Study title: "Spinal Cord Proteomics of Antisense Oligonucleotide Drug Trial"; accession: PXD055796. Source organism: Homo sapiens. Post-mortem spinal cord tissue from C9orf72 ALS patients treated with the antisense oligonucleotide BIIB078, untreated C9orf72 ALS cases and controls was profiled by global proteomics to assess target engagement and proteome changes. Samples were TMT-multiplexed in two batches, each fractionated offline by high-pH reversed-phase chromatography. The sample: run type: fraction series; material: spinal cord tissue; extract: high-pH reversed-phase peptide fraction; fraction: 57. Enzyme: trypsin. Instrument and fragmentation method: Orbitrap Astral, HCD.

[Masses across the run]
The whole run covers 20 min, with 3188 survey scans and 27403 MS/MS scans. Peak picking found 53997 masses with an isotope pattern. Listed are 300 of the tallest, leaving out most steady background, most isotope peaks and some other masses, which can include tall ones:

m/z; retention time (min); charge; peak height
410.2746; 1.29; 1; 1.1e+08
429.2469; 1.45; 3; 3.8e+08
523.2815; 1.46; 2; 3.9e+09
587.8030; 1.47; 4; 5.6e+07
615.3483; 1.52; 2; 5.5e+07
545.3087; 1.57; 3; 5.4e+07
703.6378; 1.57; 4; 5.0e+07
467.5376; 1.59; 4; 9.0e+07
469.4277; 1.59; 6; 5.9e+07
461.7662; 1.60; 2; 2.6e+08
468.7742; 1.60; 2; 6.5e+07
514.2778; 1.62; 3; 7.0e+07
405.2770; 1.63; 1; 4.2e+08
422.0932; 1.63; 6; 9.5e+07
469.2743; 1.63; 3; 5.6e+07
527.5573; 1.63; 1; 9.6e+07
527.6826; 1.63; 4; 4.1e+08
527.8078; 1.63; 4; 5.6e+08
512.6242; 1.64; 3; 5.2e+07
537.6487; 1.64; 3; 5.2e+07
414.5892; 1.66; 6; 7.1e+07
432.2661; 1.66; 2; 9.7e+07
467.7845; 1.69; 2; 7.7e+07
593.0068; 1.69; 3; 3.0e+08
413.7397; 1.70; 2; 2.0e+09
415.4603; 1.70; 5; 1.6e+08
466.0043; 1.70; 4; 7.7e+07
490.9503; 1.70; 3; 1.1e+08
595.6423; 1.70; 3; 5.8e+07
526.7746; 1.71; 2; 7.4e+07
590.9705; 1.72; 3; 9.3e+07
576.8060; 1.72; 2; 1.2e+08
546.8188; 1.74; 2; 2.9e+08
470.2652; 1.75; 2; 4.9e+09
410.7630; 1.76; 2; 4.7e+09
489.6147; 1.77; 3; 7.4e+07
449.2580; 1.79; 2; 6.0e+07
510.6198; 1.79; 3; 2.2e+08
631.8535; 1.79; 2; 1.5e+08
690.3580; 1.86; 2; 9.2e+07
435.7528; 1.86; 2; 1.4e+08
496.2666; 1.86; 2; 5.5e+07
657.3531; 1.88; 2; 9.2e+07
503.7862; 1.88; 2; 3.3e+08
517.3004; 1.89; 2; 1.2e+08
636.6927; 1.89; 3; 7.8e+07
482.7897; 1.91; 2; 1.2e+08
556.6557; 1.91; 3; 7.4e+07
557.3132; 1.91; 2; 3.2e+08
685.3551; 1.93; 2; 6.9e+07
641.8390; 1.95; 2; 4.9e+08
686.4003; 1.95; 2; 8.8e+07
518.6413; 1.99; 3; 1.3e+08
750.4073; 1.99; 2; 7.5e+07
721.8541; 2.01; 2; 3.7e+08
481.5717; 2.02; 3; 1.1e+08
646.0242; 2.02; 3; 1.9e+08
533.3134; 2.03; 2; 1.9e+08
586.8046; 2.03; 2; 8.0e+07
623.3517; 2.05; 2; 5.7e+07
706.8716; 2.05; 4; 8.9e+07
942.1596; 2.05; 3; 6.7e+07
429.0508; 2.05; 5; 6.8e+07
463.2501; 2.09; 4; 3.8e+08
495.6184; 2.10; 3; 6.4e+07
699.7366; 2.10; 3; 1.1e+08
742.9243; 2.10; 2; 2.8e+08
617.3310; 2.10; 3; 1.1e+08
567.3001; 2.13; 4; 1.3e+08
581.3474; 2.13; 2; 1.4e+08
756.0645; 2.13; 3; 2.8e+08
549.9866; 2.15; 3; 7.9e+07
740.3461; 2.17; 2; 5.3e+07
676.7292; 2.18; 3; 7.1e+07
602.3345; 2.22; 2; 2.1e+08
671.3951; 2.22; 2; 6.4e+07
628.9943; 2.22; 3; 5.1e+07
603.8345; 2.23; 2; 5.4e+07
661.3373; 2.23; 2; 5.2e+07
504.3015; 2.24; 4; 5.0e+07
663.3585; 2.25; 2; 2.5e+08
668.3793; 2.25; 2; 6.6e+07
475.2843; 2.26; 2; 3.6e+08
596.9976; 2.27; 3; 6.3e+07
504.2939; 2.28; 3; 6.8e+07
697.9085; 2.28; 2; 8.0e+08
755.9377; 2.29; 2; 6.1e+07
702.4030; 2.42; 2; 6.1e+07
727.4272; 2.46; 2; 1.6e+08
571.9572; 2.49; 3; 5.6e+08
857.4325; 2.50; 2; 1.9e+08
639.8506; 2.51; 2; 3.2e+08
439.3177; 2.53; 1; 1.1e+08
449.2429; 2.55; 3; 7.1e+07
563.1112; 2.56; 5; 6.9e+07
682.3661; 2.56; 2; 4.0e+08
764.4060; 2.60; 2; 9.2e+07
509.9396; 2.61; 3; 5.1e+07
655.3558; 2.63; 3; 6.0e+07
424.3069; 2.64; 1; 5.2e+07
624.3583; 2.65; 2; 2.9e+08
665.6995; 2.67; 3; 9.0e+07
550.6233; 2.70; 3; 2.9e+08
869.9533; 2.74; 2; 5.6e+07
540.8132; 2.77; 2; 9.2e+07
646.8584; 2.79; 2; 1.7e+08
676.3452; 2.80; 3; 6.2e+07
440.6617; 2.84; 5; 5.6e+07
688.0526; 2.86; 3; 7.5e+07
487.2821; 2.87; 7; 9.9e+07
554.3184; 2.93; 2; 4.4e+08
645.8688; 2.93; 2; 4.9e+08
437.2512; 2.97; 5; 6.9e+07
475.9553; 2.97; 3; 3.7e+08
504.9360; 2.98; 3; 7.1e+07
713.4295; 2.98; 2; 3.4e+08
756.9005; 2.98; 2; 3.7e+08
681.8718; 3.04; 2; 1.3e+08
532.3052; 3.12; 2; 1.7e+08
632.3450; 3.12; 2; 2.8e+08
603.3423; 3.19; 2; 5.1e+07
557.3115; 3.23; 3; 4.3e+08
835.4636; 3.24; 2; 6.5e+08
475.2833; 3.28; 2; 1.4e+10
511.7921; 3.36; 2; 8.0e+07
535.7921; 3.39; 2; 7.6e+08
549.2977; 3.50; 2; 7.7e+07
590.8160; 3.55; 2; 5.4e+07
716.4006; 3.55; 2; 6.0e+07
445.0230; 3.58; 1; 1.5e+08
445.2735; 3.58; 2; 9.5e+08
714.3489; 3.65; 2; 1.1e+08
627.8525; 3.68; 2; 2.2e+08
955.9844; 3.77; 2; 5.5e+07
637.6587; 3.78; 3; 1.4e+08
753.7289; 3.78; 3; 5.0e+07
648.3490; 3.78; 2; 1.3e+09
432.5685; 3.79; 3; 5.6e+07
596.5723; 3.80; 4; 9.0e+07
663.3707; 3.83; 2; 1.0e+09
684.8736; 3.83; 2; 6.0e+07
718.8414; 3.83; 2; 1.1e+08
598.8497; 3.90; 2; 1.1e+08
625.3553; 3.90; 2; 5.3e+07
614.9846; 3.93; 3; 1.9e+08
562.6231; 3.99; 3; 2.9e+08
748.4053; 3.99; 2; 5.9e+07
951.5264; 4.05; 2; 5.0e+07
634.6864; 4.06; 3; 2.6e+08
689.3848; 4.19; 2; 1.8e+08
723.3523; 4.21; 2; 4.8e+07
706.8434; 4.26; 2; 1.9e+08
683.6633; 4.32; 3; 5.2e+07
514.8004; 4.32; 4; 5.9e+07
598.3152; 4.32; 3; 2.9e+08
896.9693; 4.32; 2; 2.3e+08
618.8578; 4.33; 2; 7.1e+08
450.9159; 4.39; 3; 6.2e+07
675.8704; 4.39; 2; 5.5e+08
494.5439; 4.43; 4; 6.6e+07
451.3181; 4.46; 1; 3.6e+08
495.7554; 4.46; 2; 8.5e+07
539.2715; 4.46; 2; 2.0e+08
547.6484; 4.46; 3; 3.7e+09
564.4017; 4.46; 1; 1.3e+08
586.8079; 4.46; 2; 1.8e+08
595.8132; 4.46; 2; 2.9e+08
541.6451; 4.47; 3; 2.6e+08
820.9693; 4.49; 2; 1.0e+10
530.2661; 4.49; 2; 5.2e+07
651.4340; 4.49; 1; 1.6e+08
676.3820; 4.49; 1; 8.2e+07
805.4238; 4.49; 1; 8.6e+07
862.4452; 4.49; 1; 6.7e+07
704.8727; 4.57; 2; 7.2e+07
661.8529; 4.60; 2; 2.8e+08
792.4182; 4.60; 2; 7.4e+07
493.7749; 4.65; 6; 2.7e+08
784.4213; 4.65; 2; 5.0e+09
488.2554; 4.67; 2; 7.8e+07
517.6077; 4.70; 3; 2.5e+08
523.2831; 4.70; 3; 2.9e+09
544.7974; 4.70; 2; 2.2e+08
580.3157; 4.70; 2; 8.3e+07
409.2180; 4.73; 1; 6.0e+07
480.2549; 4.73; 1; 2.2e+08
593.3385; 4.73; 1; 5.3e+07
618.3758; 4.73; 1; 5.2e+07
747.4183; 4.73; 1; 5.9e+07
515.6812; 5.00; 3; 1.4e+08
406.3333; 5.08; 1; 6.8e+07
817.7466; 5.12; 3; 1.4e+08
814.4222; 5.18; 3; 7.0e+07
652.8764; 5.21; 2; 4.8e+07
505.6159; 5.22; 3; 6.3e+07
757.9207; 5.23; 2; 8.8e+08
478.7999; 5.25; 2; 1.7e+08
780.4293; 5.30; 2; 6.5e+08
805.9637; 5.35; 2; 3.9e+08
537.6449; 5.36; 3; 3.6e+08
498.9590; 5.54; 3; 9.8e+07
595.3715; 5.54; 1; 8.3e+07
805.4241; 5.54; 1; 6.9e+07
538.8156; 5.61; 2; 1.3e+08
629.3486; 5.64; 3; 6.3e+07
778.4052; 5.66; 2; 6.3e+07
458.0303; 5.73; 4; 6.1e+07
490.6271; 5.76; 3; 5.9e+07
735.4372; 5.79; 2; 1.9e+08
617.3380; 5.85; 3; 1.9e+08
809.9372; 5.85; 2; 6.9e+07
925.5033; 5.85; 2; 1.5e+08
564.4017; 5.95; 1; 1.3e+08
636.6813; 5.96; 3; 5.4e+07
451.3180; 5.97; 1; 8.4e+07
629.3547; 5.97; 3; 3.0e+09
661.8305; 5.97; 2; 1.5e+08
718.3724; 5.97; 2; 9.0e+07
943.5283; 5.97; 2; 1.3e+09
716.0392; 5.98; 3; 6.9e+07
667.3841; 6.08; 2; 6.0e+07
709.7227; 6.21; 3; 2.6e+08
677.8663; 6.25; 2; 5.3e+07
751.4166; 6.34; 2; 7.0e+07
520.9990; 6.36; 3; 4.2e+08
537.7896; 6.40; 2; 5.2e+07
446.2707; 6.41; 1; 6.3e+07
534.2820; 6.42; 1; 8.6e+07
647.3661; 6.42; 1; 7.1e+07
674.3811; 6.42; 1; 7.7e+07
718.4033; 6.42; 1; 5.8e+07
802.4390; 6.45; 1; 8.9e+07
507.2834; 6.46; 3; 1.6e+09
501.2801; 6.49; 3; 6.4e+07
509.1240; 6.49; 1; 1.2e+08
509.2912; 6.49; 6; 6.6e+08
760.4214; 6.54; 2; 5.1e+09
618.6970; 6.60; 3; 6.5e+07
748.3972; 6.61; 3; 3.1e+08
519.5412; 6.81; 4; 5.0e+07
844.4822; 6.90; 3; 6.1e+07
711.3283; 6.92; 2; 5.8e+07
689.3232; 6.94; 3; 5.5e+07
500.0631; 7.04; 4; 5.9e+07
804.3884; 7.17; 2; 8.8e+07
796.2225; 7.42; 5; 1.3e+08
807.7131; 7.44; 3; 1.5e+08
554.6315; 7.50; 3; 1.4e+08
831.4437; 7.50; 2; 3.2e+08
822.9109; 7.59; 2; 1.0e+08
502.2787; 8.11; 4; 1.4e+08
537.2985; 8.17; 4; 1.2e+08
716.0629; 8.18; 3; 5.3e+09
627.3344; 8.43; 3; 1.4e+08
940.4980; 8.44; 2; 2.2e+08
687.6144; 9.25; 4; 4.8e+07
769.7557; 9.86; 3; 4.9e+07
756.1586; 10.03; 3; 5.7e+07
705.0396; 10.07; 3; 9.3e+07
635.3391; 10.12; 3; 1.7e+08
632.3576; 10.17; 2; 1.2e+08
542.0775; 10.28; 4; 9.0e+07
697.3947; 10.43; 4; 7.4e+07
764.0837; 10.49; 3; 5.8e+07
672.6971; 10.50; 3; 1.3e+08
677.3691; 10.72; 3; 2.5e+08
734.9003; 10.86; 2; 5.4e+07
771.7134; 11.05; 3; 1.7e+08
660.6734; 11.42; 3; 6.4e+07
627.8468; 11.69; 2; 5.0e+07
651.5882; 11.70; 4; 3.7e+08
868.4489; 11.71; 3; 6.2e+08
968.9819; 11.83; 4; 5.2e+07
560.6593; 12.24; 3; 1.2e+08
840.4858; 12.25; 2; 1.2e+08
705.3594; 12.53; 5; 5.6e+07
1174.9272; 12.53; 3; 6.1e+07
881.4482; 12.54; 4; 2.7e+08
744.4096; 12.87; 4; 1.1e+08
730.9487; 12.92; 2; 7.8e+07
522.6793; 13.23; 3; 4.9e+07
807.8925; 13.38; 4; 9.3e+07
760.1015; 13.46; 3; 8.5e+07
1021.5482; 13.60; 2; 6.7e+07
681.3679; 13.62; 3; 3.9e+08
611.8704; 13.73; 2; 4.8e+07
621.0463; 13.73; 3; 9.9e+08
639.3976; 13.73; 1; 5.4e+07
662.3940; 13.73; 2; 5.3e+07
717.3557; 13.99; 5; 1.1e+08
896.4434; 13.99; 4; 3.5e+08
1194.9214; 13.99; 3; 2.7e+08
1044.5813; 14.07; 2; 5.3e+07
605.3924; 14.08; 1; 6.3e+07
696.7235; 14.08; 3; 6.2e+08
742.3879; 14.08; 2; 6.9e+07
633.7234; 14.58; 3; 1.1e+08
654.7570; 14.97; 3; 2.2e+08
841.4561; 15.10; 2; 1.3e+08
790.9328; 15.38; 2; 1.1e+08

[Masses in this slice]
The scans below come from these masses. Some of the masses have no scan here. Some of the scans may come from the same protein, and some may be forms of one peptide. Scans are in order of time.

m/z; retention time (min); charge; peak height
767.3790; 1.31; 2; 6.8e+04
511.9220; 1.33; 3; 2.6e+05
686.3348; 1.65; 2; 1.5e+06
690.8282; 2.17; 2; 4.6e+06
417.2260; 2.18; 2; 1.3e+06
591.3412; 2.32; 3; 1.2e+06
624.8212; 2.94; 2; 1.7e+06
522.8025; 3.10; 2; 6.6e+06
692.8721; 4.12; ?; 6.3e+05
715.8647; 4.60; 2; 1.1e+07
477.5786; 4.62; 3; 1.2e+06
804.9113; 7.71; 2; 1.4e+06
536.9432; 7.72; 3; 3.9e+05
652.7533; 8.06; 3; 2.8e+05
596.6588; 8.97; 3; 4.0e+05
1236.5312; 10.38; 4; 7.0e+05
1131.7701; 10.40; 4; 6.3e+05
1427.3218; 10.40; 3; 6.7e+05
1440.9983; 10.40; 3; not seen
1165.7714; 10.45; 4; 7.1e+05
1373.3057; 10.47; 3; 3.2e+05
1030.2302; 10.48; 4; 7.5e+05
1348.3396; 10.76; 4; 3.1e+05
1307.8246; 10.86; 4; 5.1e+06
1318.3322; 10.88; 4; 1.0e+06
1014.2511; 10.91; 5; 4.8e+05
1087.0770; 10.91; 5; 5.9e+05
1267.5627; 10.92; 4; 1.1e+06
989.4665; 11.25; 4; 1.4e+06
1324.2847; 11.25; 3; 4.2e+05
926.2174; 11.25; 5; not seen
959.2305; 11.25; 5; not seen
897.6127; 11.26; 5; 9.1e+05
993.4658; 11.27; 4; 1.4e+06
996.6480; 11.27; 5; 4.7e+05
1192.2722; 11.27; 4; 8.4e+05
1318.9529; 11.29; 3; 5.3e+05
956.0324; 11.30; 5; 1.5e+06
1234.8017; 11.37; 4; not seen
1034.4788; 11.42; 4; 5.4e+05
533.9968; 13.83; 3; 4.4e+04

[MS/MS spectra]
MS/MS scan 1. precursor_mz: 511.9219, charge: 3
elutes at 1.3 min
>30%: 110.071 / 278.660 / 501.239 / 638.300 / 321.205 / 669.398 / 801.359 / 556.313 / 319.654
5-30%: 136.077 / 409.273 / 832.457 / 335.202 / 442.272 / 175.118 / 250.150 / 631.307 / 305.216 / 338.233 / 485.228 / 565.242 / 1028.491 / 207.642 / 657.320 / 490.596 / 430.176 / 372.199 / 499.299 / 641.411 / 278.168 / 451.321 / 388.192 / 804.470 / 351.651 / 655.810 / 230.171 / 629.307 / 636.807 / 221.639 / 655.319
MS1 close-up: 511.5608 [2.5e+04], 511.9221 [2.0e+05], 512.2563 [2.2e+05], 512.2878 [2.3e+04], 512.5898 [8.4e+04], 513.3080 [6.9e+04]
Sequence: [+304.2071]-HGGLYHENM[+15.9949]R (prob. 99%)
Protein: Complement factor H (CFH, P08603)
Fragment assignments:
110.071: imm(H)
278.660: b3(2+)
501.239: y4-CH4SO
638.300: y5-CH4SO
669.398: b4
801.359: y6-CH4SO
556.313: b3
319.654: y5-CH4SO(2+)
136.077: imm(Y)
832.457: b5
335.202: b4(2+)
442.272: b1
175.118: y1
250.150: b2(2+)
565.242: y4
1028.491: y9-CH4SO
372.199: y3-CH4SO
804.470: a5
351.651: y5(2+)
221.639: b1(2+)

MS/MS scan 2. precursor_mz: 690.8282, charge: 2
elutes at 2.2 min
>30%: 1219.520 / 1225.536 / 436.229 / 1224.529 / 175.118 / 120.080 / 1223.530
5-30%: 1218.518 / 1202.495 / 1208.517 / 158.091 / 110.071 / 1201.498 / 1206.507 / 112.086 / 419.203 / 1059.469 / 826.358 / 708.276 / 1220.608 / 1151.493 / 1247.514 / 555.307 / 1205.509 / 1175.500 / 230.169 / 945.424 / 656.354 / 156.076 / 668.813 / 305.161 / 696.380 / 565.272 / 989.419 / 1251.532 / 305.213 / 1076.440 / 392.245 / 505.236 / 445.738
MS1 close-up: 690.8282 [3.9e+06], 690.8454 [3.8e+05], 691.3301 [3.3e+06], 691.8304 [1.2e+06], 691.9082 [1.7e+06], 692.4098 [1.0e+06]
Sequence: [+304.2071]-SYTC[+57.0215]EGGFR (prob. 99%)
Protein: Complement factor H (CFH, P08603)
Fragment assignments:
436.229: y4
175.118: y1
120.080: imm(F)
158.091: y1-NH3
112.086: imm(R-NH3)
419.203: y4-NH3
1059.469: b7
708.276: y6-NH3
555.307: b2
945.424: b5
656.354: b3
305.161: y2-NH3
565.272: y5
989.419: y8
305.213: whole tag
392.245: b1

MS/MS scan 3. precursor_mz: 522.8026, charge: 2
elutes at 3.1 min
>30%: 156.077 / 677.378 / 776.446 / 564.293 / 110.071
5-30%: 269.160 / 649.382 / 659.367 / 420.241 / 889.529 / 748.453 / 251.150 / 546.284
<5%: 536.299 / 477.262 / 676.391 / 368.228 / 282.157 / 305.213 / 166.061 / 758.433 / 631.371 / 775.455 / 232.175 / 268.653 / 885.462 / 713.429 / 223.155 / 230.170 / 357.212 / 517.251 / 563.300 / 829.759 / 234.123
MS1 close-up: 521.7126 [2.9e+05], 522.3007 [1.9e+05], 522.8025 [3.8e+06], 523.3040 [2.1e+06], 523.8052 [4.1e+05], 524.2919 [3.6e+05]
Sequence: [+304.2071]-DGSIVIH (prob. 99%)
Protein: Myelin protein P0 (MPZ, P25189)
Fragment assignments:
156.077: y1
677.378: b4
776.446: b5
564.293: b3
110.071: imm(H)
269.160: y2
649.382: a4
659.367: b4-H2O
420.241: b1
889.529: b6
748.453: a5
251.150: y2-H2O
546.284: b3-H2O
536.299: a3
477.262: b2
368.228: y3
305.213: whole tag
758.433: b5-H2O
357.212: internal GSIV

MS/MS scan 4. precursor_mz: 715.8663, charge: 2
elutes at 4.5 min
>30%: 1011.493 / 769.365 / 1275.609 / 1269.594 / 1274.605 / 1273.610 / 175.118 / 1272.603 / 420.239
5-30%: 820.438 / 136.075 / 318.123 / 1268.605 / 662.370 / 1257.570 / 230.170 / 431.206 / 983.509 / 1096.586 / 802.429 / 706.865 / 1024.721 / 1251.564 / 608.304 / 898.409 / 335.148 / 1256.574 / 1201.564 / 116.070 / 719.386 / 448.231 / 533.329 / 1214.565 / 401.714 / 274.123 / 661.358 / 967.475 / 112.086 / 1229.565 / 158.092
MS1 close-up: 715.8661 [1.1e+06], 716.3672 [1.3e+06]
Sequence: [+304.2071]-DLEGTYLC[+57.0215]R (prob. 99%)
Protein: Intercellular adhesion molecule 1 (ICAM1, P05362)
Fragment assignments:
1011.493: y8
769.365: y6
175.118: y1
420.239: b1
820.438: b5
136.075: imm(Y)
318.123: y2-NH3
662.370: b3
431.206: y3-NH3
983.509: b6
1096.586: b7
802.429: b5-H2O
706.865: prec-H2O(2+)
898.409: y7
335.148: y2
719.386: b4
448.231: y3
533.329: b2
274.123: internal LC[+57.0215]
112.086: imm(R-NH3)
158.092: y1-NH3

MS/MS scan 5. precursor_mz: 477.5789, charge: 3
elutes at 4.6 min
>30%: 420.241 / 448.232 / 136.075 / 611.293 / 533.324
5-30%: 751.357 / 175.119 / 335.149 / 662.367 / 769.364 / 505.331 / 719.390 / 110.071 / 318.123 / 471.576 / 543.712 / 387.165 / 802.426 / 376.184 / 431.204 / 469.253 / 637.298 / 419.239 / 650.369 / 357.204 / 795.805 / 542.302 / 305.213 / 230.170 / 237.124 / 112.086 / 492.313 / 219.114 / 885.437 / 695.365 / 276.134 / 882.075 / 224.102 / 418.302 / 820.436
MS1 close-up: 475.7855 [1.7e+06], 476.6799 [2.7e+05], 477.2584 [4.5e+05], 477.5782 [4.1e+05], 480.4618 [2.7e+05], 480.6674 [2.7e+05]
Same neutral mass as scan 4, in a different charge state and at about the same time. Recurring here: scan 4's b2, b3, b4, b5, y1, y2, y3 and y6.
Sequence: [+304.2071]-DLEGTYLC[+57.0215]R (prob. 99%)
Protein: Intercellular adhesion molecule 1 (ICAM1, P05362)
Fragment assignments:
420.241: b1
448.232: y3
136.075: imm(Y)
611.293: y4
533.324: b2
751.357: y6-H2O
175.119: y1
335.149: y2
662.367: b3
769.364: y6
505.331: a2
719.390: b4
318.123: y2-NH3
471.576: prec-H2O(3+)
802.426: b5-H2O
376.184: y6-H2O(2+)
431.204: y3-NH3
305.213: whole tag
112.086: imm(R-NH3)
820.436: b5

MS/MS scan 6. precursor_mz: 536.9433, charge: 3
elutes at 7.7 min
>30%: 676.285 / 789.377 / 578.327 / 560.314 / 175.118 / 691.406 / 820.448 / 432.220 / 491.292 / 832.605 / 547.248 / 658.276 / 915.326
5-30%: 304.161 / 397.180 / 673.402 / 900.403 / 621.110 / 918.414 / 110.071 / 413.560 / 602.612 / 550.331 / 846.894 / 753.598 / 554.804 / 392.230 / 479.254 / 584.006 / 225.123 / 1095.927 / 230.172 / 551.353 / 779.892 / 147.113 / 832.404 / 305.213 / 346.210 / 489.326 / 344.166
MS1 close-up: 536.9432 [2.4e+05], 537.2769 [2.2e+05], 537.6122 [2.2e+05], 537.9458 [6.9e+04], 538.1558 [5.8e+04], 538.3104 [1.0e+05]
Sequence: [+304.2071]-WSLELEDQER (prob. 99%)
Protein: Nuclear pore glycoprotein p62 (NUP62, P37198)
Fragment assignments:
676.285: y5
789.377: y6
578.327: b2
560.314: b2-H2O
175.118: y1
691.406: b3
820.448: b4
432.220: y3
491.292: b1
547.248: y4
658.276: y5-H2O
304.161: y2
673.402: b3-H2O
900.403: y7-H2O
918.414: y7
550.331: a2
305.213: whole tag

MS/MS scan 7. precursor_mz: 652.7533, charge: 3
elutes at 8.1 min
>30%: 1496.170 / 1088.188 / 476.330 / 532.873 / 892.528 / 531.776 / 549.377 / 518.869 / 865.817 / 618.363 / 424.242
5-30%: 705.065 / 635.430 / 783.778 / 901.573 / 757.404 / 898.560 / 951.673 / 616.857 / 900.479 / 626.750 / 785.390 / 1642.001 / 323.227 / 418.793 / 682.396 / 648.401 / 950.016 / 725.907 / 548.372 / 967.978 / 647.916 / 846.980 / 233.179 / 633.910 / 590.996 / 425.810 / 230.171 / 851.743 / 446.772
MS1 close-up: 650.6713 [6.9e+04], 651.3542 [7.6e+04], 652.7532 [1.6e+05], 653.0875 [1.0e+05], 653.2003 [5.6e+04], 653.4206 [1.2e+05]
Sequence: [+304.2071]-K[+304.2071]ITIPLAC[+57.0215]K[+304.2071] (prob. 95%)
Protein: Sphingosine-1-phosphate phosphatase 1 (SGPP1, Q9BX95)
Fragment assignments:
476.330: b3(2+)
532.873: b4(2+)
892.528: y5
951.673: b3
682.396: y3
425.810: b2(2+)
446.772: y5(2+)

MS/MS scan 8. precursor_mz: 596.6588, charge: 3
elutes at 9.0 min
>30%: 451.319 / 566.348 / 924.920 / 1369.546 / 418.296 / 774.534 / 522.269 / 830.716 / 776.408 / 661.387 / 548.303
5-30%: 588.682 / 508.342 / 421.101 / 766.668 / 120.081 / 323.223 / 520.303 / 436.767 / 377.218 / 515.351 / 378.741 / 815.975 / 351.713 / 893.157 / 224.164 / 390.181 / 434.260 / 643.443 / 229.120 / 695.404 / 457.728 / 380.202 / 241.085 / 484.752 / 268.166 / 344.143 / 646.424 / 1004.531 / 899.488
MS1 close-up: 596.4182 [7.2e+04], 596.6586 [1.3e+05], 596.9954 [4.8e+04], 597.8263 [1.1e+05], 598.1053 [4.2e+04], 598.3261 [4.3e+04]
Sequence: [+304.2071]-ENIDIDAFDK[+304.2071] (prob. 99%)
Protein: C-myc promoter-binding protein (DENND4A, Q7Z401)
Fragment assignments:
451.319: y1
566.348: y2
776.408: b4
661.387: b3
548.303: b2
120.081: imm(F)
520.303: a2
434.260: b1
695.404: y3-H2O
1004.531: b6
899.488: y5

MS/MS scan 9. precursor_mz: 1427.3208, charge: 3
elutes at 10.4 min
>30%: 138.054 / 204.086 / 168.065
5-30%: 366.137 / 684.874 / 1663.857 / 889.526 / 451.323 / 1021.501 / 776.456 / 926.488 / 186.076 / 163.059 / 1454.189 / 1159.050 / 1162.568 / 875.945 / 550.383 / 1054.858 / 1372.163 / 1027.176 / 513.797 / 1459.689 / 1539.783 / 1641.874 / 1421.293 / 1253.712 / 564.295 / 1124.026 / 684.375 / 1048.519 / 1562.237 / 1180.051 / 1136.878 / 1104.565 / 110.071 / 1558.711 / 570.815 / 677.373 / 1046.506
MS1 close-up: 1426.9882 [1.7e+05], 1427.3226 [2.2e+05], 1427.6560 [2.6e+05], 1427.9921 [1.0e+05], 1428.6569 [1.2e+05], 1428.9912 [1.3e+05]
Sequence: unknown

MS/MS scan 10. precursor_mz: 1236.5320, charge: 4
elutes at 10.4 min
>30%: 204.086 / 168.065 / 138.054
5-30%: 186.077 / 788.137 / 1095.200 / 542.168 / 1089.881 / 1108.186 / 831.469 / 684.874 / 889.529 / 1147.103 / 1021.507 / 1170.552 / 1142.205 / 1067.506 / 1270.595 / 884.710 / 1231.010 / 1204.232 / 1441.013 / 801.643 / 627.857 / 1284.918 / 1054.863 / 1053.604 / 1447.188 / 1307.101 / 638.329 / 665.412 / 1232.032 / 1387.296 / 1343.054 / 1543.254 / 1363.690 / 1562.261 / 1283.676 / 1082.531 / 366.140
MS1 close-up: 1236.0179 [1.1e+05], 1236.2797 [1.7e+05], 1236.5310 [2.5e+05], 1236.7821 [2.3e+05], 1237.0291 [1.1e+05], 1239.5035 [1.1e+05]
Sequence: no peptide assigned

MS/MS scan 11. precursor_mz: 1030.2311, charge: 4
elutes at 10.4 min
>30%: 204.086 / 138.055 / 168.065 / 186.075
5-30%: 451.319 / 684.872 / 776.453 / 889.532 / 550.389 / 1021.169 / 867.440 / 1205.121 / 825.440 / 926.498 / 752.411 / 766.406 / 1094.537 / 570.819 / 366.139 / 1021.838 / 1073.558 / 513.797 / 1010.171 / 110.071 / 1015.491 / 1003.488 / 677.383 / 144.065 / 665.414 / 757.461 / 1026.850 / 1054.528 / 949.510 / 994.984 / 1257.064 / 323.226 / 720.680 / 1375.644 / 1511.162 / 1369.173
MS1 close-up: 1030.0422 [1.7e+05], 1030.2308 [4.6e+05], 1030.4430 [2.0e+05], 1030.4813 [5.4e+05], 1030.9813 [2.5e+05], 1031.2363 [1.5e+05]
Sequence: [+304.2071]-DGSIVIHNLDYSDNGTFTC[+57.0215]DVK[+304.2071] with an N-glycan of about 1038 Da, composition not settled, taking the precursor as the M+1 isotope peak (prob. 90%)
Protein: Myelin protein P0 (MPZ, P25189)
Fragment assignments:
204.086: ox HexNAc
138.055: ox HexNAc fragment
168.065: ox HexNAc-2H2O
186.075: ox HexNAc-H2O
451.319: y1
684.872: b10(2+)
776.453: b5
889.532: b6
550.389: y2
867.440: b13(2+)
825.440: y4
926.498: y5
766.406: b11(2+)
1094.537: Y1(3+)
570.819: b8(2+)
366.139: ox HexHexNAc
1073.558: y6
513.797: b7(2+)
110.071: imm(H)
1003.488: b16(2+)
677.383: b4
144.065: ox HexNAc fragment
665.414: y3
1026.850: Y0(3+)
994.984: b16-NH3(2+)

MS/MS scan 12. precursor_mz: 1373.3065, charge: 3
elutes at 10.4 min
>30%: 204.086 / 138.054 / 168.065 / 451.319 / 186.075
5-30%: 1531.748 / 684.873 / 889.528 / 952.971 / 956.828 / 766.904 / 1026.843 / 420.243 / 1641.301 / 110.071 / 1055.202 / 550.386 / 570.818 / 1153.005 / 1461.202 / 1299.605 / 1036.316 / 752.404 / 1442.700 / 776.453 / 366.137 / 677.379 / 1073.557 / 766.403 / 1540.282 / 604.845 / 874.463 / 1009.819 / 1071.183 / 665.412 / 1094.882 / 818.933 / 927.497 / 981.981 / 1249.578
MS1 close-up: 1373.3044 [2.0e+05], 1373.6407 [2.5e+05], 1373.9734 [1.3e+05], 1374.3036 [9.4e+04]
Sequence: [+304.2071]-DGSIVIHNLDYSDNGTFTC[+57.0215]DVK[+304.2071] carrying about 1038 Da of N-glycan of unsettled composition, taking the precursor as the M+1 isotope peak (prob. 90%)
Protein: Myelin protein P0 (MPZ, P25189)
Fragment assignments:
204.086: ox HexNAc
138.054: ox HexNAc fragment
168.065: ox HexNAc-2H2O
451.319: y1
186.075: ox HexNAc-H2O
684.873: b10(2+)
889.528: b6
952.971: b15(2+)
766.904: b11(2+) 13C
1026.843: Y0(3+)
420.243: b1
1641.301: Y1(2+)
110.071: imm(H)
550.386: y2
570.818: b8(2+)
366.137: ox HexHexNAc
677.379: b4
1073.557: y6
766.403: b11(2+)
665.412: y3

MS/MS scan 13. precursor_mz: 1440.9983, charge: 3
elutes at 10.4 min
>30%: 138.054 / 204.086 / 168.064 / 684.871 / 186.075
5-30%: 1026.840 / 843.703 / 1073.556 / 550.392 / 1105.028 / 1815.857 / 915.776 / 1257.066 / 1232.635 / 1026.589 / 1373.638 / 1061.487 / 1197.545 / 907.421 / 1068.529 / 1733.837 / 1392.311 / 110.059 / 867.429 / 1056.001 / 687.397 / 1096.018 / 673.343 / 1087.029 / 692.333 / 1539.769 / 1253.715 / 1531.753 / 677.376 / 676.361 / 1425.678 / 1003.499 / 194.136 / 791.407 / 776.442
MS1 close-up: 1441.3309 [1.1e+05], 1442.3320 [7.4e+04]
Sequence: [+304.2071]-DGSIVIHNLDYSDNGTFTC[+57.0215]DVK[+304.2071], glycosylated (about 1241 Da of glycan, composition uncertain), taking the precursor as the M+1 isotope peak (prob. 90%)
Protein: Myelin protein P0 (MPZ, P25189)
Fragment assignments:
138.054: ox HexNAc fragment
204.086: ox HexNAc
168.064: ox HexNAc-2H2O
684.871: b10(2+)
186.075: ox HexNAc-H2O
1026.840: Y0(3+)
1073.556: y6
550.392: y2
1815.857: Y2+Fuc(2+)
1026.589: b7
1068.529: b17-NH3(2+)
1733.837: b13
867.429: b13(2+)
673.343: y9(2+)
1539.769: Y0(2+)
1253.715: b9
677.376: b4
676.361: b10-NH3(2+)
1003.499: b16(2+)
776.442: b5

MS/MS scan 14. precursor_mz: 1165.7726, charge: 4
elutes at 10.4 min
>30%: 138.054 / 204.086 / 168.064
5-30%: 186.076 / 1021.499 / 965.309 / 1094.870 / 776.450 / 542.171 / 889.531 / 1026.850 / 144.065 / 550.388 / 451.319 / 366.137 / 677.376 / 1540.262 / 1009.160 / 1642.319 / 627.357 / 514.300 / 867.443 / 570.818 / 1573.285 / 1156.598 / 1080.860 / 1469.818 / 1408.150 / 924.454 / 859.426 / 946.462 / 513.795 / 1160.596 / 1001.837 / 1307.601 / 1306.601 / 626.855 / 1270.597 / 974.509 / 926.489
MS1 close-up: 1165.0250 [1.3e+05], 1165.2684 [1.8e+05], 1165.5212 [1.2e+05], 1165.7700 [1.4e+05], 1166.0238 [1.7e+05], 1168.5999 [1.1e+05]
Sequence: unassigned

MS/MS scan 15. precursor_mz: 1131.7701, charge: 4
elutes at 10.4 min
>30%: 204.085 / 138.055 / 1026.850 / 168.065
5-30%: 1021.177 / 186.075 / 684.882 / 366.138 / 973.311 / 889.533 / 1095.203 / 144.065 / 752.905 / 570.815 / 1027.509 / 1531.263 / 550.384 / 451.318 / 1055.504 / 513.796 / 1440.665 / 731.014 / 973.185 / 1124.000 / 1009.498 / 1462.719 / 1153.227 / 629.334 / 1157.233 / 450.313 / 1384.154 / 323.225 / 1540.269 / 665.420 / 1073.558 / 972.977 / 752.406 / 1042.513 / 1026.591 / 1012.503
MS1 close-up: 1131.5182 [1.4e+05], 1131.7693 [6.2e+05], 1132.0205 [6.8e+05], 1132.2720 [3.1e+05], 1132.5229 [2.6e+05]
Sequence: not identified

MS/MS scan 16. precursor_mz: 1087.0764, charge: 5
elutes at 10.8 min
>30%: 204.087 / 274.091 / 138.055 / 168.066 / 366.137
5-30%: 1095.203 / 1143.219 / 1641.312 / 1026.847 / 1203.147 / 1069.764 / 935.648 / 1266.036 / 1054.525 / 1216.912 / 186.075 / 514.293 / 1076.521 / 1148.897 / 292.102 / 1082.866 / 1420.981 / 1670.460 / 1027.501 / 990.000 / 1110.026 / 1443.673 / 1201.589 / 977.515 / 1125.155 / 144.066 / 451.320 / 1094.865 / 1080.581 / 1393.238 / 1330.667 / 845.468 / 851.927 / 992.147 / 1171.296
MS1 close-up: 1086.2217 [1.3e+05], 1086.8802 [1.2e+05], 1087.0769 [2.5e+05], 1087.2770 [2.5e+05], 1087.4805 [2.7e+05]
Sequence: none found

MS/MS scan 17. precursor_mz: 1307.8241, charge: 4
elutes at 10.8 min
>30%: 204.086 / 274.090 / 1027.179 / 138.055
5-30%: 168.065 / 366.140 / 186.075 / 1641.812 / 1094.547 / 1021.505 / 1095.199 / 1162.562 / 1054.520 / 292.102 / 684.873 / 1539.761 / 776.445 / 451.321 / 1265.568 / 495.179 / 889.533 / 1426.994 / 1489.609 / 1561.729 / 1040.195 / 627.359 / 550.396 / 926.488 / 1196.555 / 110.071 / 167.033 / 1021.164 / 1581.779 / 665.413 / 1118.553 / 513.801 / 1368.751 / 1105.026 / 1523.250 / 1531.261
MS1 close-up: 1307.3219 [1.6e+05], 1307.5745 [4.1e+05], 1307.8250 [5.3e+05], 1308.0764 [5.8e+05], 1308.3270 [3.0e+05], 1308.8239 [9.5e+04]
Sequence: [+304.2071]-DGSIVIHNLDYSDNGTFTC[+57.0215]DVK[+304.2071] carrying about 2150 Da of N-glycan of unsettled composition (prob. 90%)
Protein: Myelin protein P0 (MPZ, P25189)
Fragment assignments:
204.086: ox HexNAc
138.055: ox HexNAc fragment
168.065: ox HexNAc-2H2O
366.140: ox HexHexNAc
186.075: ox HexNAc-H2O
1094.547: Y1(3+)
684.873: b10(2+)
1539.761: Y0(2+)
776.445: b5
451.321: y1
889.533: b6
627.359: b9(2+)
550.396: y2
926.488: y5
110.071: imm(H)
665.413: y3
1118.553: b18-H2O(2+)
513.801: b7(2+)
1368.751: b10

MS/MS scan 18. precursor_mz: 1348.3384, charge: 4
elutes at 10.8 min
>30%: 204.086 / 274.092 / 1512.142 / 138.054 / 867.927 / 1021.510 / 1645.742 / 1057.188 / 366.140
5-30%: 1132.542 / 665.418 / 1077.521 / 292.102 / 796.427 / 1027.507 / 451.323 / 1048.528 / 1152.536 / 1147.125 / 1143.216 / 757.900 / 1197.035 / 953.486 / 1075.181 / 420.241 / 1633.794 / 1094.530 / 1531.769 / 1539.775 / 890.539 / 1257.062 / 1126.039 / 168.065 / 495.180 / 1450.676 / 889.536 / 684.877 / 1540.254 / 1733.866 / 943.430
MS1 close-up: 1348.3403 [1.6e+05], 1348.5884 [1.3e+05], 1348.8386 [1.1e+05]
Sequence: [+304.2071]-DGSIVIHNLDYSDN[+2309.8038]GTFTC[+57.0215]DVK[+304.2071] selected as M+2 (prob. 90%)
Protein: Myelin protein P0 (MPZ, P25189)
Fragment assignments:
204.086: ox HexNAc
274.092: ox NeuAc-H2O
138.054: ox HexNAc fragment
366.140: ox HexHexNAc
665.418: y3
292.102: ox NeuAc
451.323: y1
1143.216: Y1+Fuc(3+)
757.900: b11-NH3(2+)
420.241: b1
1094.530: Y1(3+)
1539.775: Y0(2+)
890.539: b6 13C
168.065: ox HexNAc-2H2O
889.536: b6
684.877: b10(2+)
1733.866: b13

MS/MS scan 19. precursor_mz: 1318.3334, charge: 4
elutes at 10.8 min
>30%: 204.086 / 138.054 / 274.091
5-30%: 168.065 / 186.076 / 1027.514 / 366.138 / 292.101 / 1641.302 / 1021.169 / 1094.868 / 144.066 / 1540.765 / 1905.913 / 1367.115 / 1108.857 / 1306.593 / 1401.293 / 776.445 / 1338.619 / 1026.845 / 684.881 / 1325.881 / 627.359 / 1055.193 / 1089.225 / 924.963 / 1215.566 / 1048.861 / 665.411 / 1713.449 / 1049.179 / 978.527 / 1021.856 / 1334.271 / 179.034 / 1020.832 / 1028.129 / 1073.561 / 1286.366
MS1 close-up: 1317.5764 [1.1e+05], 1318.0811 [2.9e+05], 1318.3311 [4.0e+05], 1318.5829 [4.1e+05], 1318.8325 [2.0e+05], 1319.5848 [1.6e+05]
Sequence: [+304.2071]-DGSIVIHNLDYSDNGTFTC[+57.0215]DVK[+304.2071] carrying about 2191 Da of N-glycan of unsettled composition, taking the precursor as the M+1 isotope peak (prob. 90%)
Protein: Myelin protein P0 (MPZ, P25189)
Fragment assignments:
204.086: ox HexNAc
138.054: ox HexNAc fragment
168.065: ox HexNAc-2H2O
186.076: ox HexNAc-H2O
366.138: ox HexHexNAc
1641.302: Y1(2+)
144.066: ox HexNAc fragment
776.445: b5
1026.845: Y0(3+)
684.881: b10(2+)
627.359: b9(2+)
665.411: y3
1073.561: y6

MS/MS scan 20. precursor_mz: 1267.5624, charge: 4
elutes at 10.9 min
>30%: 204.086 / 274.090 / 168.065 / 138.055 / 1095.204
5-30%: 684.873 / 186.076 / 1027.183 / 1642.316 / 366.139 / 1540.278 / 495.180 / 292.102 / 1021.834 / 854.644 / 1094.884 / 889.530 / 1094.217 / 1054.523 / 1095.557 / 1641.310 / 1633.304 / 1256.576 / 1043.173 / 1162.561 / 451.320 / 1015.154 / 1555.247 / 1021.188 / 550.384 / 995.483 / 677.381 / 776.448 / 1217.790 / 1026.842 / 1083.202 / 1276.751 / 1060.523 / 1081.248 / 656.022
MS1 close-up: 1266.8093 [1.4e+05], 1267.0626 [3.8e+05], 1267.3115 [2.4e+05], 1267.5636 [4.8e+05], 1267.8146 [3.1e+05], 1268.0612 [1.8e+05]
Sequence: [+304.2071]-DGSIVIHNLDYSDNGTFTC[+57.0215]DVK[+304.2071] with an N-glycan of about 1988 Da, composition not settled, taking the precursor as the M+1 isotope peak (prob. 90%)
Protein: Myelin protein P0 (MPZ, P25189)
Fragment assignments:
204.086: ox HexNAc
168.065: ox HexNAc-2H2O
138.055: ox HexNAc fragment
684.873: b10(2+)
186.076: ox HexNAc-H2O
1027.183: Y0(3+) 13C
366.139: ox HexHexNAc
889.530: b6
1641.310: Y1(2+)
1256.576: b20-NH3(2+)
451.320: y1
550.384: y2
677.381: b4
776.448: b5
1026.842: Y0(3+)

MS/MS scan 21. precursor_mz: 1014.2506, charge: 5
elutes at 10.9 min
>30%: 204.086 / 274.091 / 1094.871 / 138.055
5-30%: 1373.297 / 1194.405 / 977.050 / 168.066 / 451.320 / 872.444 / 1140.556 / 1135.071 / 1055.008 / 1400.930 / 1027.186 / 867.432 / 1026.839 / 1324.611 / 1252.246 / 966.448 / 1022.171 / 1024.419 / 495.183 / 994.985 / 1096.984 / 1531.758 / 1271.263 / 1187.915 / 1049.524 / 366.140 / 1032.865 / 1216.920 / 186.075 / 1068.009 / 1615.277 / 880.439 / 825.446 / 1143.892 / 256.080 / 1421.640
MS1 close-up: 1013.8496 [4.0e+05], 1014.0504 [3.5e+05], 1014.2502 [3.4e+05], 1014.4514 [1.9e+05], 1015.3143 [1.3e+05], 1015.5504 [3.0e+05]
Sequence: unknown

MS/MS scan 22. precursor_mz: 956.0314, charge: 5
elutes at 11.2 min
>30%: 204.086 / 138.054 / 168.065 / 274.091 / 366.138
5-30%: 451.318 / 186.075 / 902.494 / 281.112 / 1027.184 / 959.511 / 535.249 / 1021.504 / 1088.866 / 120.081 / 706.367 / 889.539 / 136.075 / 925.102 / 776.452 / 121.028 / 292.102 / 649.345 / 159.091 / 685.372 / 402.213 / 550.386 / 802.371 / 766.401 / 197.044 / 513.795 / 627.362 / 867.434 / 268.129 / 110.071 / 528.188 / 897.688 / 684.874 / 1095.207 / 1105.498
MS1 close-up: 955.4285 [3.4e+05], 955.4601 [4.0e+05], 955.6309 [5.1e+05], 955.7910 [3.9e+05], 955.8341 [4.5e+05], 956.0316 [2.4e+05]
Sequence: no peptide assigned

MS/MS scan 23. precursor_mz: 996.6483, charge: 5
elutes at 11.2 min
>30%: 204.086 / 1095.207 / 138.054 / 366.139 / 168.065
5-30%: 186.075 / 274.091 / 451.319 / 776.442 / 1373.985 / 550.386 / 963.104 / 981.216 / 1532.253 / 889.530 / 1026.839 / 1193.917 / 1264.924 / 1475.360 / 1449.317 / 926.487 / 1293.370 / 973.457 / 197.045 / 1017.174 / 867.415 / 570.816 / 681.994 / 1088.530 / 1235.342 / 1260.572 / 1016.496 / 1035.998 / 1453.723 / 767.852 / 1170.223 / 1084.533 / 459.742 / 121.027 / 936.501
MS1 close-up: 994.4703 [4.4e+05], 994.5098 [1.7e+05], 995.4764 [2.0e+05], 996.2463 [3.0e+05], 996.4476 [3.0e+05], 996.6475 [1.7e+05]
Sequence: no confident match

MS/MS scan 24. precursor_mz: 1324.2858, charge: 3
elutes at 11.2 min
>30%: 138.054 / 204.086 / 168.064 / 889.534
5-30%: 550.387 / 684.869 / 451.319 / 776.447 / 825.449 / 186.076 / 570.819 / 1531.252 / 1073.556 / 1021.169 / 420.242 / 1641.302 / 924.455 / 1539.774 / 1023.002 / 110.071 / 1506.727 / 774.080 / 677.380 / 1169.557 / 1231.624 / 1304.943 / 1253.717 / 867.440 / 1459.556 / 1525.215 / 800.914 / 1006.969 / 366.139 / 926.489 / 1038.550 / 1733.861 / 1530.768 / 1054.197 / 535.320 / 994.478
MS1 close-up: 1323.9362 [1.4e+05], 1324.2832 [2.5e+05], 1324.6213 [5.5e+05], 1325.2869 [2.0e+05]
Sequence: [+304.2071]-DGSIVIHNLDYSDN[+892.3172]GTFTC[+57.0215]DVK[+304.2071] (prob. 90%)
Protein: Myelin protein P0 (MPZ, P25189)
Fragment assignments:
138.054: ox HexNAc fragment
204.086: ox HexNAc
168.064: ox HexNAc-2H2O
889.534: b6
550.387: y2
684.869: b10(2+)
451.319: y1
776.447: b5
825.449: y4
186.076: ox HexNAc-H2O
570.819: b8(2+)
1073.556: y6
420.242: b1
1641.302: Y1(2+)
924.455: b14(2+)
1539.774: Y0(2+)
110.071: imm(H)
677.380: b4
1231.624: y8
1253.717: b9
867.440: b13(2+)
800.914: b12-H2O(2+)
366.139: ox HexHexNAc
926.489: y5
1733.861: b13
994.478: b16-H2O(2+)

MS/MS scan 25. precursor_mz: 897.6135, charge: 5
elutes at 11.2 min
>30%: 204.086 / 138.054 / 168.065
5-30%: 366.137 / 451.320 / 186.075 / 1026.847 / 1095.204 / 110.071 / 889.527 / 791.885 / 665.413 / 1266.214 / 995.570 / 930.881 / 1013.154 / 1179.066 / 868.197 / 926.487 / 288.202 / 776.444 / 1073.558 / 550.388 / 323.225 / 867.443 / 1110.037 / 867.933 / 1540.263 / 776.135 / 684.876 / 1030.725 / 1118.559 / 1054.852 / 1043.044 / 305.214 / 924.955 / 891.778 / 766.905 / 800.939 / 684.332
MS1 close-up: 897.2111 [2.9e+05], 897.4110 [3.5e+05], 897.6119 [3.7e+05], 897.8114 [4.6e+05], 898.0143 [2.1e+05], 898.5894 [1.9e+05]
Sequence: no confident match

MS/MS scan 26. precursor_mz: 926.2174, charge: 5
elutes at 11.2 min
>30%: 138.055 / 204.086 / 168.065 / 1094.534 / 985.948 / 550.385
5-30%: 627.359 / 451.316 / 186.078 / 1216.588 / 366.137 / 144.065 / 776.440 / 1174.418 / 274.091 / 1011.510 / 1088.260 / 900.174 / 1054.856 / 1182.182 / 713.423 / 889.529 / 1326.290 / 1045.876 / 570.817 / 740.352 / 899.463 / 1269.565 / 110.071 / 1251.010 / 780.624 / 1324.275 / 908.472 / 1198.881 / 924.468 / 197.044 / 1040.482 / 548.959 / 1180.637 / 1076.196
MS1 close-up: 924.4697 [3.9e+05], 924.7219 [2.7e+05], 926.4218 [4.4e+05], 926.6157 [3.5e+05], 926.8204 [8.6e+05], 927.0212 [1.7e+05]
Sequence: [+304.2071]-DGSIVIHNLDYSDN[+1548.5448]GTFTC[+57.0215]DVK[+304.2071] (prob. 90%)
Protein: Myelin protein P0 (MPZ, P25189)
Fragment assignments:
138.055: ox HexNAc fragment
204.086: ox HexNAc
168.065: ox HexNAc-2H2O
1094.534: Y1(3+)
550.385: y2
627.359: b9(2+)
451.316: y1
186.078: ox HexNAc-H2O
366.137: ox HexHexNAc
144.065: ox HexNAc fragment
776.440: b5
274.091: ox NeuAc-H2O
889.529: b6
570.817: b8(2+)
110.071: imm(H)
1324.275: Y5(3+)
908.472: y5-H2O
924.468: b14(2+)

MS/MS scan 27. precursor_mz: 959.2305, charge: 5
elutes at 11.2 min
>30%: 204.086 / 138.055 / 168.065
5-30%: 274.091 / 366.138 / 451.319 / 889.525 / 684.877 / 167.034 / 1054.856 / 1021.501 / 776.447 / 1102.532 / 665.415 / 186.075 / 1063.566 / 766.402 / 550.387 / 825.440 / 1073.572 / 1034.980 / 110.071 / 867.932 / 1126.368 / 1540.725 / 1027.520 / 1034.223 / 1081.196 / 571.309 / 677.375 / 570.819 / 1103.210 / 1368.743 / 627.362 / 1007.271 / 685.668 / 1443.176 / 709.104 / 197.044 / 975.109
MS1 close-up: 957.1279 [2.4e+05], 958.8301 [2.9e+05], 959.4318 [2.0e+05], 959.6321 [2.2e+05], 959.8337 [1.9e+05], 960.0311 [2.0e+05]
Sequence: no confident match

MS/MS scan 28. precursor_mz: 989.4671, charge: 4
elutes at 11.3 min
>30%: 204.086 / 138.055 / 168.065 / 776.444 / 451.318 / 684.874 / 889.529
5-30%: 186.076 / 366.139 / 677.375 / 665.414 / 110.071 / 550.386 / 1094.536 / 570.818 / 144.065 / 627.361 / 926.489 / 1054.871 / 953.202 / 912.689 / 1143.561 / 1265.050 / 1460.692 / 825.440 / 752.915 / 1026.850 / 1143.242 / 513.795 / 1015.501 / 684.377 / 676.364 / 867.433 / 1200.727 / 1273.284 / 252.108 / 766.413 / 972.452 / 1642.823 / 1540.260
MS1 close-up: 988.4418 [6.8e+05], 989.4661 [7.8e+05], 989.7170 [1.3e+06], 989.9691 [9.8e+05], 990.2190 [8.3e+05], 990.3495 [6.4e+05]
Sequence: [+304.2071]-DGSIVIHNLDYSDN[+876.3223]GTFTC[+57.0215]DVK[+304.2071] (prob. 90%)
Protein: Myelin protein P0 (MPZ, P25189)
Fragment assignments:
204.086: ox HexNAc
138.055: ox HexNAc fragment
168.065: ox HexNAc-2H2O
776.444: b5
451.318: y1
684.874: b10(2+)
889.529: b6
186.076: ox HexNAc-H2O
366.139: ox HexHexNAc
677.375: b4
665.414: y3
110.071: imm(H)
550.386: y2
1094.536: Y1(3+)
570.818: b8(2+)
144.065: ox HexNAc fragment
627.361: b9(2+)
926.489: y5
1460.692: y10
825.440: y4
1026.850: Y0(3+)
513.795: b7(2+)
676.364: b10-NH3(2+)
867.433: b13(2+)
252.108: internal HN

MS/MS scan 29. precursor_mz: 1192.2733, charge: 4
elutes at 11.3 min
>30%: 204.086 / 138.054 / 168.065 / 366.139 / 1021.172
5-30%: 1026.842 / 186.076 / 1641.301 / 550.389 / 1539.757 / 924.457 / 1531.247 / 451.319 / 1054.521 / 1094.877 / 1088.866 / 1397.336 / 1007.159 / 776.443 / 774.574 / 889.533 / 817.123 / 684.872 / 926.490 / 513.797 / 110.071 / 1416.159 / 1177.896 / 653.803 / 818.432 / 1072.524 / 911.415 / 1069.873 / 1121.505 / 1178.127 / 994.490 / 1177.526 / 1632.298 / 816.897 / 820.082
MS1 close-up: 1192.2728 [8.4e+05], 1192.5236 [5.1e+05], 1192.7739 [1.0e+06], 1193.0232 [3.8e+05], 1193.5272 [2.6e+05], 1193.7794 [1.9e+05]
Sequence: [+304.2071]-DGSIVIHNLDYSDNGTFTC[+57.0215]DVK[+304.2071] carrying about 1687 Da of N-glycan of unsettled composition, taking the precursor as the M+1 isotope peak (prob. 90%)
Protein: Myelin protein P0 (MPZ, P25189)
Fragment assignments:
204.086: ox HexNAc
138.054: ox HexNAc fragment
168.065: ox HexNAc-2H2O
366.139: ox HexHexNAc
1026.842: Y0(3+)
186.076: ox HexNAc-H2O
1641.301: Y1(2+)
550.389: y2
1539.757: Y0(2+)
924.457: b14(2+)
451.319: y1
776.443: b5
889.533: b6
684.872: b10(2+)
926.490: y5
513.797: b7(2+)
110.071: imm(H)
994.490: b16-H2O(2+)

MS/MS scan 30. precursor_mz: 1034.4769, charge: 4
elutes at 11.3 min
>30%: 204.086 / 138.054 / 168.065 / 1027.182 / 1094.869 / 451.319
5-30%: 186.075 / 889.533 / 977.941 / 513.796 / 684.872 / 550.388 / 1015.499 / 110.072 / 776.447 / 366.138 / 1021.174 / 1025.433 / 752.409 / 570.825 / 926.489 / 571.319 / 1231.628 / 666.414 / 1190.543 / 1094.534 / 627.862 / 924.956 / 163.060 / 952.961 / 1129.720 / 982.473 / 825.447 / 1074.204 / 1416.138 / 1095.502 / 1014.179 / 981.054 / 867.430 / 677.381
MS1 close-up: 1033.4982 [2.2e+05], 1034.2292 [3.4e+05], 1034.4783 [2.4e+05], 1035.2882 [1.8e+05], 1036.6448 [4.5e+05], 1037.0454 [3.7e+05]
Sequence: no reliable match

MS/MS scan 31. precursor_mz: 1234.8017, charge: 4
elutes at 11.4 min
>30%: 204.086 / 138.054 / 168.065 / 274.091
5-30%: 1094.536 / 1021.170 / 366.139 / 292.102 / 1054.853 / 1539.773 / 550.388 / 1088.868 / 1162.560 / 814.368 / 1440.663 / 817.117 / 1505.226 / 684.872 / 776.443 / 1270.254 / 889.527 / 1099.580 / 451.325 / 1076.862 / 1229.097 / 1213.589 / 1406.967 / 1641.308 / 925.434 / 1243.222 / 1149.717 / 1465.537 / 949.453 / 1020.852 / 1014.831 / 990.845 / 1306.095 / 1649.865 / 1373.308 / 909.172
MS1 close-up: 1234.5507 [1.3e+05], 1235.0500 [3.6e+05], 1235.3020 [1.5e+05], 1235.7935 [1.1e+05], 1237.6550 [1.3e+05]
Sequence: [+304.2071]-DGSIVIHNLDYSDN[+1856.6556]GTFTC[+57.0215]DVK[+304.2071] selected as M+1 (prob. 90%)
Protein: Myelin protein P0 (MPZ, P25189)
Fragment assignments:
204.086: ox HexNAc
138.054: ox HexNAc fragment
168.065: ox HexNAc-2H2O
274.091: ox NeuAc-H2O
1094.536: Y1(3+)
366.139: ox HexHexNAc
292.102: ox NeuAc
1539.773: Y0(2+)
550.388: y2
684.872: b10(2+)
776.443: b5
1270.254: Y4(3+)
889.527: b6
1641.308: Y1(2+)
1306.095: b21-NH3(2+)

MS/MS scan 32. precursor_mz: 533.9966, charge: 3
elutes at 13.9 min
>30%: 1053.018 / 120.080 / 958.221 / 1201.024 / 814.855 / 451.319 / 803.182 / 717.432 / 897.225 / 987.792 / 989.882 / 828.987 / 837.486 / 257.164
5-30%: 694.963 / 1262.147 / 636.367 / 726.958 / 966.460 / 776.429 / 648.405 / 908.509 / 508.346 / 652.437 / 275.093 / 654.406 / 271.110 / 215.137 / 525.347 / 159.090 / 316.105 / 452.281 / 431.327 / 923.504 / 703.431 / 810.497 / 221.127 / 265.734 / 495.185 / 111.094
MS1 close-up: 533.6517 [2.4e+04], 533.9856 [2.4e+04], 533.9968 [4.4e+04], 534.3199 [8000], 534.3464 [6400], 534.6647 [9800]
Sequence: [+304.2071]-SLMWTLLK[+304.2071] (prob. 90%)
Protein: Oxysterol-binding protein-related protein 5 (OSBPL5, Q9H0X9)
Fragment assignments:
451.319: y1
636.367: b3
159.090: imm(W)
923.504: b5

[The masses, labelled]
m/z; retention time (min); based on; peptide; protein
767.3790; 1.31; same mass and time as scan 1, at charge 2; [+304.2071]-HGGLYHENM[+15.9949]R; CFH
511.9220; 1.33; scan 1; [+304.2071]-HGGLYHENM[+15.9949]R; CFH
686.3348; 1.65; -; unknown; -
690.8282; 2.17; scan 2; [+304.2071]-SYTC[+57.0215]EGGFR; CFH
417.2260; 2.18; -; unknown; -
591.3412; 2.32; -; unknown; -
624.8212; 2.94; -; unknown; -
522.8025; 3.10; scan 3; [+304.2071]-DGSIVIH; MPZ
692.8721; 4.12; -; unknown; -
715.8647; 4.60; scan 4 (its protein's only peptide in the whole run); [+304.2071]-DLEGTYLC[+57.0215]R; ICAM1 (rests on one peptide)
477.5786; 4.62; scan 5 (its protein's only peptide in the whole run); [+304.2071]-DLEGTYLC[+57.0215]R; ICAM1 (rests on one peptide)
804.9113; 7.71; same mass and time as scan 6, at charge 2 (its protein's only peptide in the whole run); [+304.2071]-WSLELEDQER; NUP62 (rests on one peptide)
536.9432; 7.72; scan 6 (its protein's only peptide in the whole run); [+304.2071]-WSLELEDQER; NUP62 (rests on one peptide)
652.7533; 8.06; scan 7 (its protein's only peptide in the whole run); [+304.2071]-K[+304.2071]ITIPLAC[+57.0215]K[+304.2071]; SGPP1 (rests on one peptide)
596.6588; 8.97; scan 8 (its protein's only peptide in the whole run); [+304.2071]-ENIDIDAFDK[+304.2071]; DENND4A (rests on one peptide)
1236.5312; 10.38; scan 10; unknown; -
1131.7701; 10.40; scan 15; unknown; -
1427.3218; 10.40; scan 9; unknown; -
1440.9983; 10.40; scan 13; [+304.2071]-DGSIVIHNLDYSDNGTFTC[+57.0215]DVK[+304.2071] plus an N-glycan near 1241 Da; its composition is open, taking the precursor as the M+1 isotope peak; MPZ
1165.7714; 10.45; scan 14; unknown; -
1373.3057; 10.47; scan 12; [+304.2071]-DGSIVIHNLDYSDNGTFTC[+57.0215]DVK[+304.2071], glycosylated (about 1038 Da of glycan, composition uncertain), taking the precursor as the M+1 isotope peak; MPZ
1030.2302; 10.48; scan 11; [+304.2071]-DGSIVIHNLDYSDNGTFTC[+57.0215]DVK[+304.2071] with an N-glycan of about 1038 Da, composition not settled, taking the precursor as the M+1 isotope peak; MPZ
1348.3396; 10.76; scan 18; [+304.2071]-DGSIVIHNLDYSDN[+2309.8038]GTFTC[+57.0215]DVK[+304.2071] selected as M+2; MPZ
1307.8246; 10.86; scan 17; [+304.2071]-DGSIVIHNLDYSDNGTFTC[+57.0215]DVK[+304.2071] carrying about 2150 Da of N-glycan of unsettled composition; MPZ
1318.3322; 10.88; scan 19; [+304.2071]-DGSIVIHNLDYSDNGTFTC[+57.0215]DVK[+304.2071], glycosylated (about 2191 Da of glycan, composition uncertain), taking the precursor as the M+1 isotope peak; MPZ
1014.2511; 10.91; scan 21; unknown; -
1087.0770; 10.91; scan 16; unknown; -
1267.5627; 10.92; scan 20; [+304.2071]-DGSIVIHNLDYSDNGTFTC[+57.0215]DVK[+304.2071] plus an N-glycan near 1988 Da; its composition is open, taking the precursor as the M+1 isotope peak; MPZ
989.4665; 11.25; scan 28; [+304.2071]-DGSIVIHNLDYSDN[+876.3223]GTFTC[+57.0215]DVK[+304.2071]; MPZ
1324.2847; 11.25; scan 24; [+304.2071]-DGSIVIHNLDYSDN[+892.3172]GTFTC[+57.0215]DVK[+304.2071]; MPZ
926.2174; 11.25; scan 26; [+304.2071]-DGSIVIHNLDYSDN[+1548.5448]GTFTC[+57.0215]DVK[+304.2071]; MPZ
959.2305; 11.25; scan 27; unknown; -
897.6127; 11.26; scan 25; unknown; -
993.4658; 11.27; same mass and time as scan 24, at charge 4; [+304.2071]-DGSIVIHNLDYSDN[+892.3172]GTFTC[+57.0215]DVK[+304.2071]; MPZ
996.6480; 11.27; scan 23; unknown; -
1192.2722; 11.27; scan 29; [+304.2071]-DGSIVIHNLDYSDNGTFTC[+57.0215]DVK[+304.2071] plus an N-glycan near 1687 Da; its composition is open, taking the precursor as the M+1 isotope peak; MPZ
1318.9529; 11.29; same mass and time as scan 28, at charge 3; [+304.2071]-DGSIVIHNLDYSDN[+876.3223]GTFTC[+57.0215]DVK[+304.2071]; MPZ
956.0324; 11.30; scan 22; unknown; -
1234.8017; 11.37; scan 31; [+304.2071]-DGSIVIHNLDYSDN[+1856.6556]GTFTC[+57.0215]DVK[+304.2071] selected as M+1; MPZ
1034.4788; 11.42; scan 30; unknown; -
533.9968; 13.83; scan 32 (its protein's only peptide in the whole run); [+304.2071]-SLMWTLLK[+304.2071]; OSBPL5 (rests on one peptide)

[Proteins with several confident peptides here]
- Scans 1 and 2: 2 peptides of Complement factor H (CFH, P08603). These scans cover residues 332-341 and 898-906 of its 1231 residues.
- Scans 3, 11, 12, 13, 17, 18, 19, 20, 24, 26, 28, 29 and 31: 2 peptides of Myelin protein P0 (MPZ, P25189). These scans cover residues 109-130 of its 248 residues.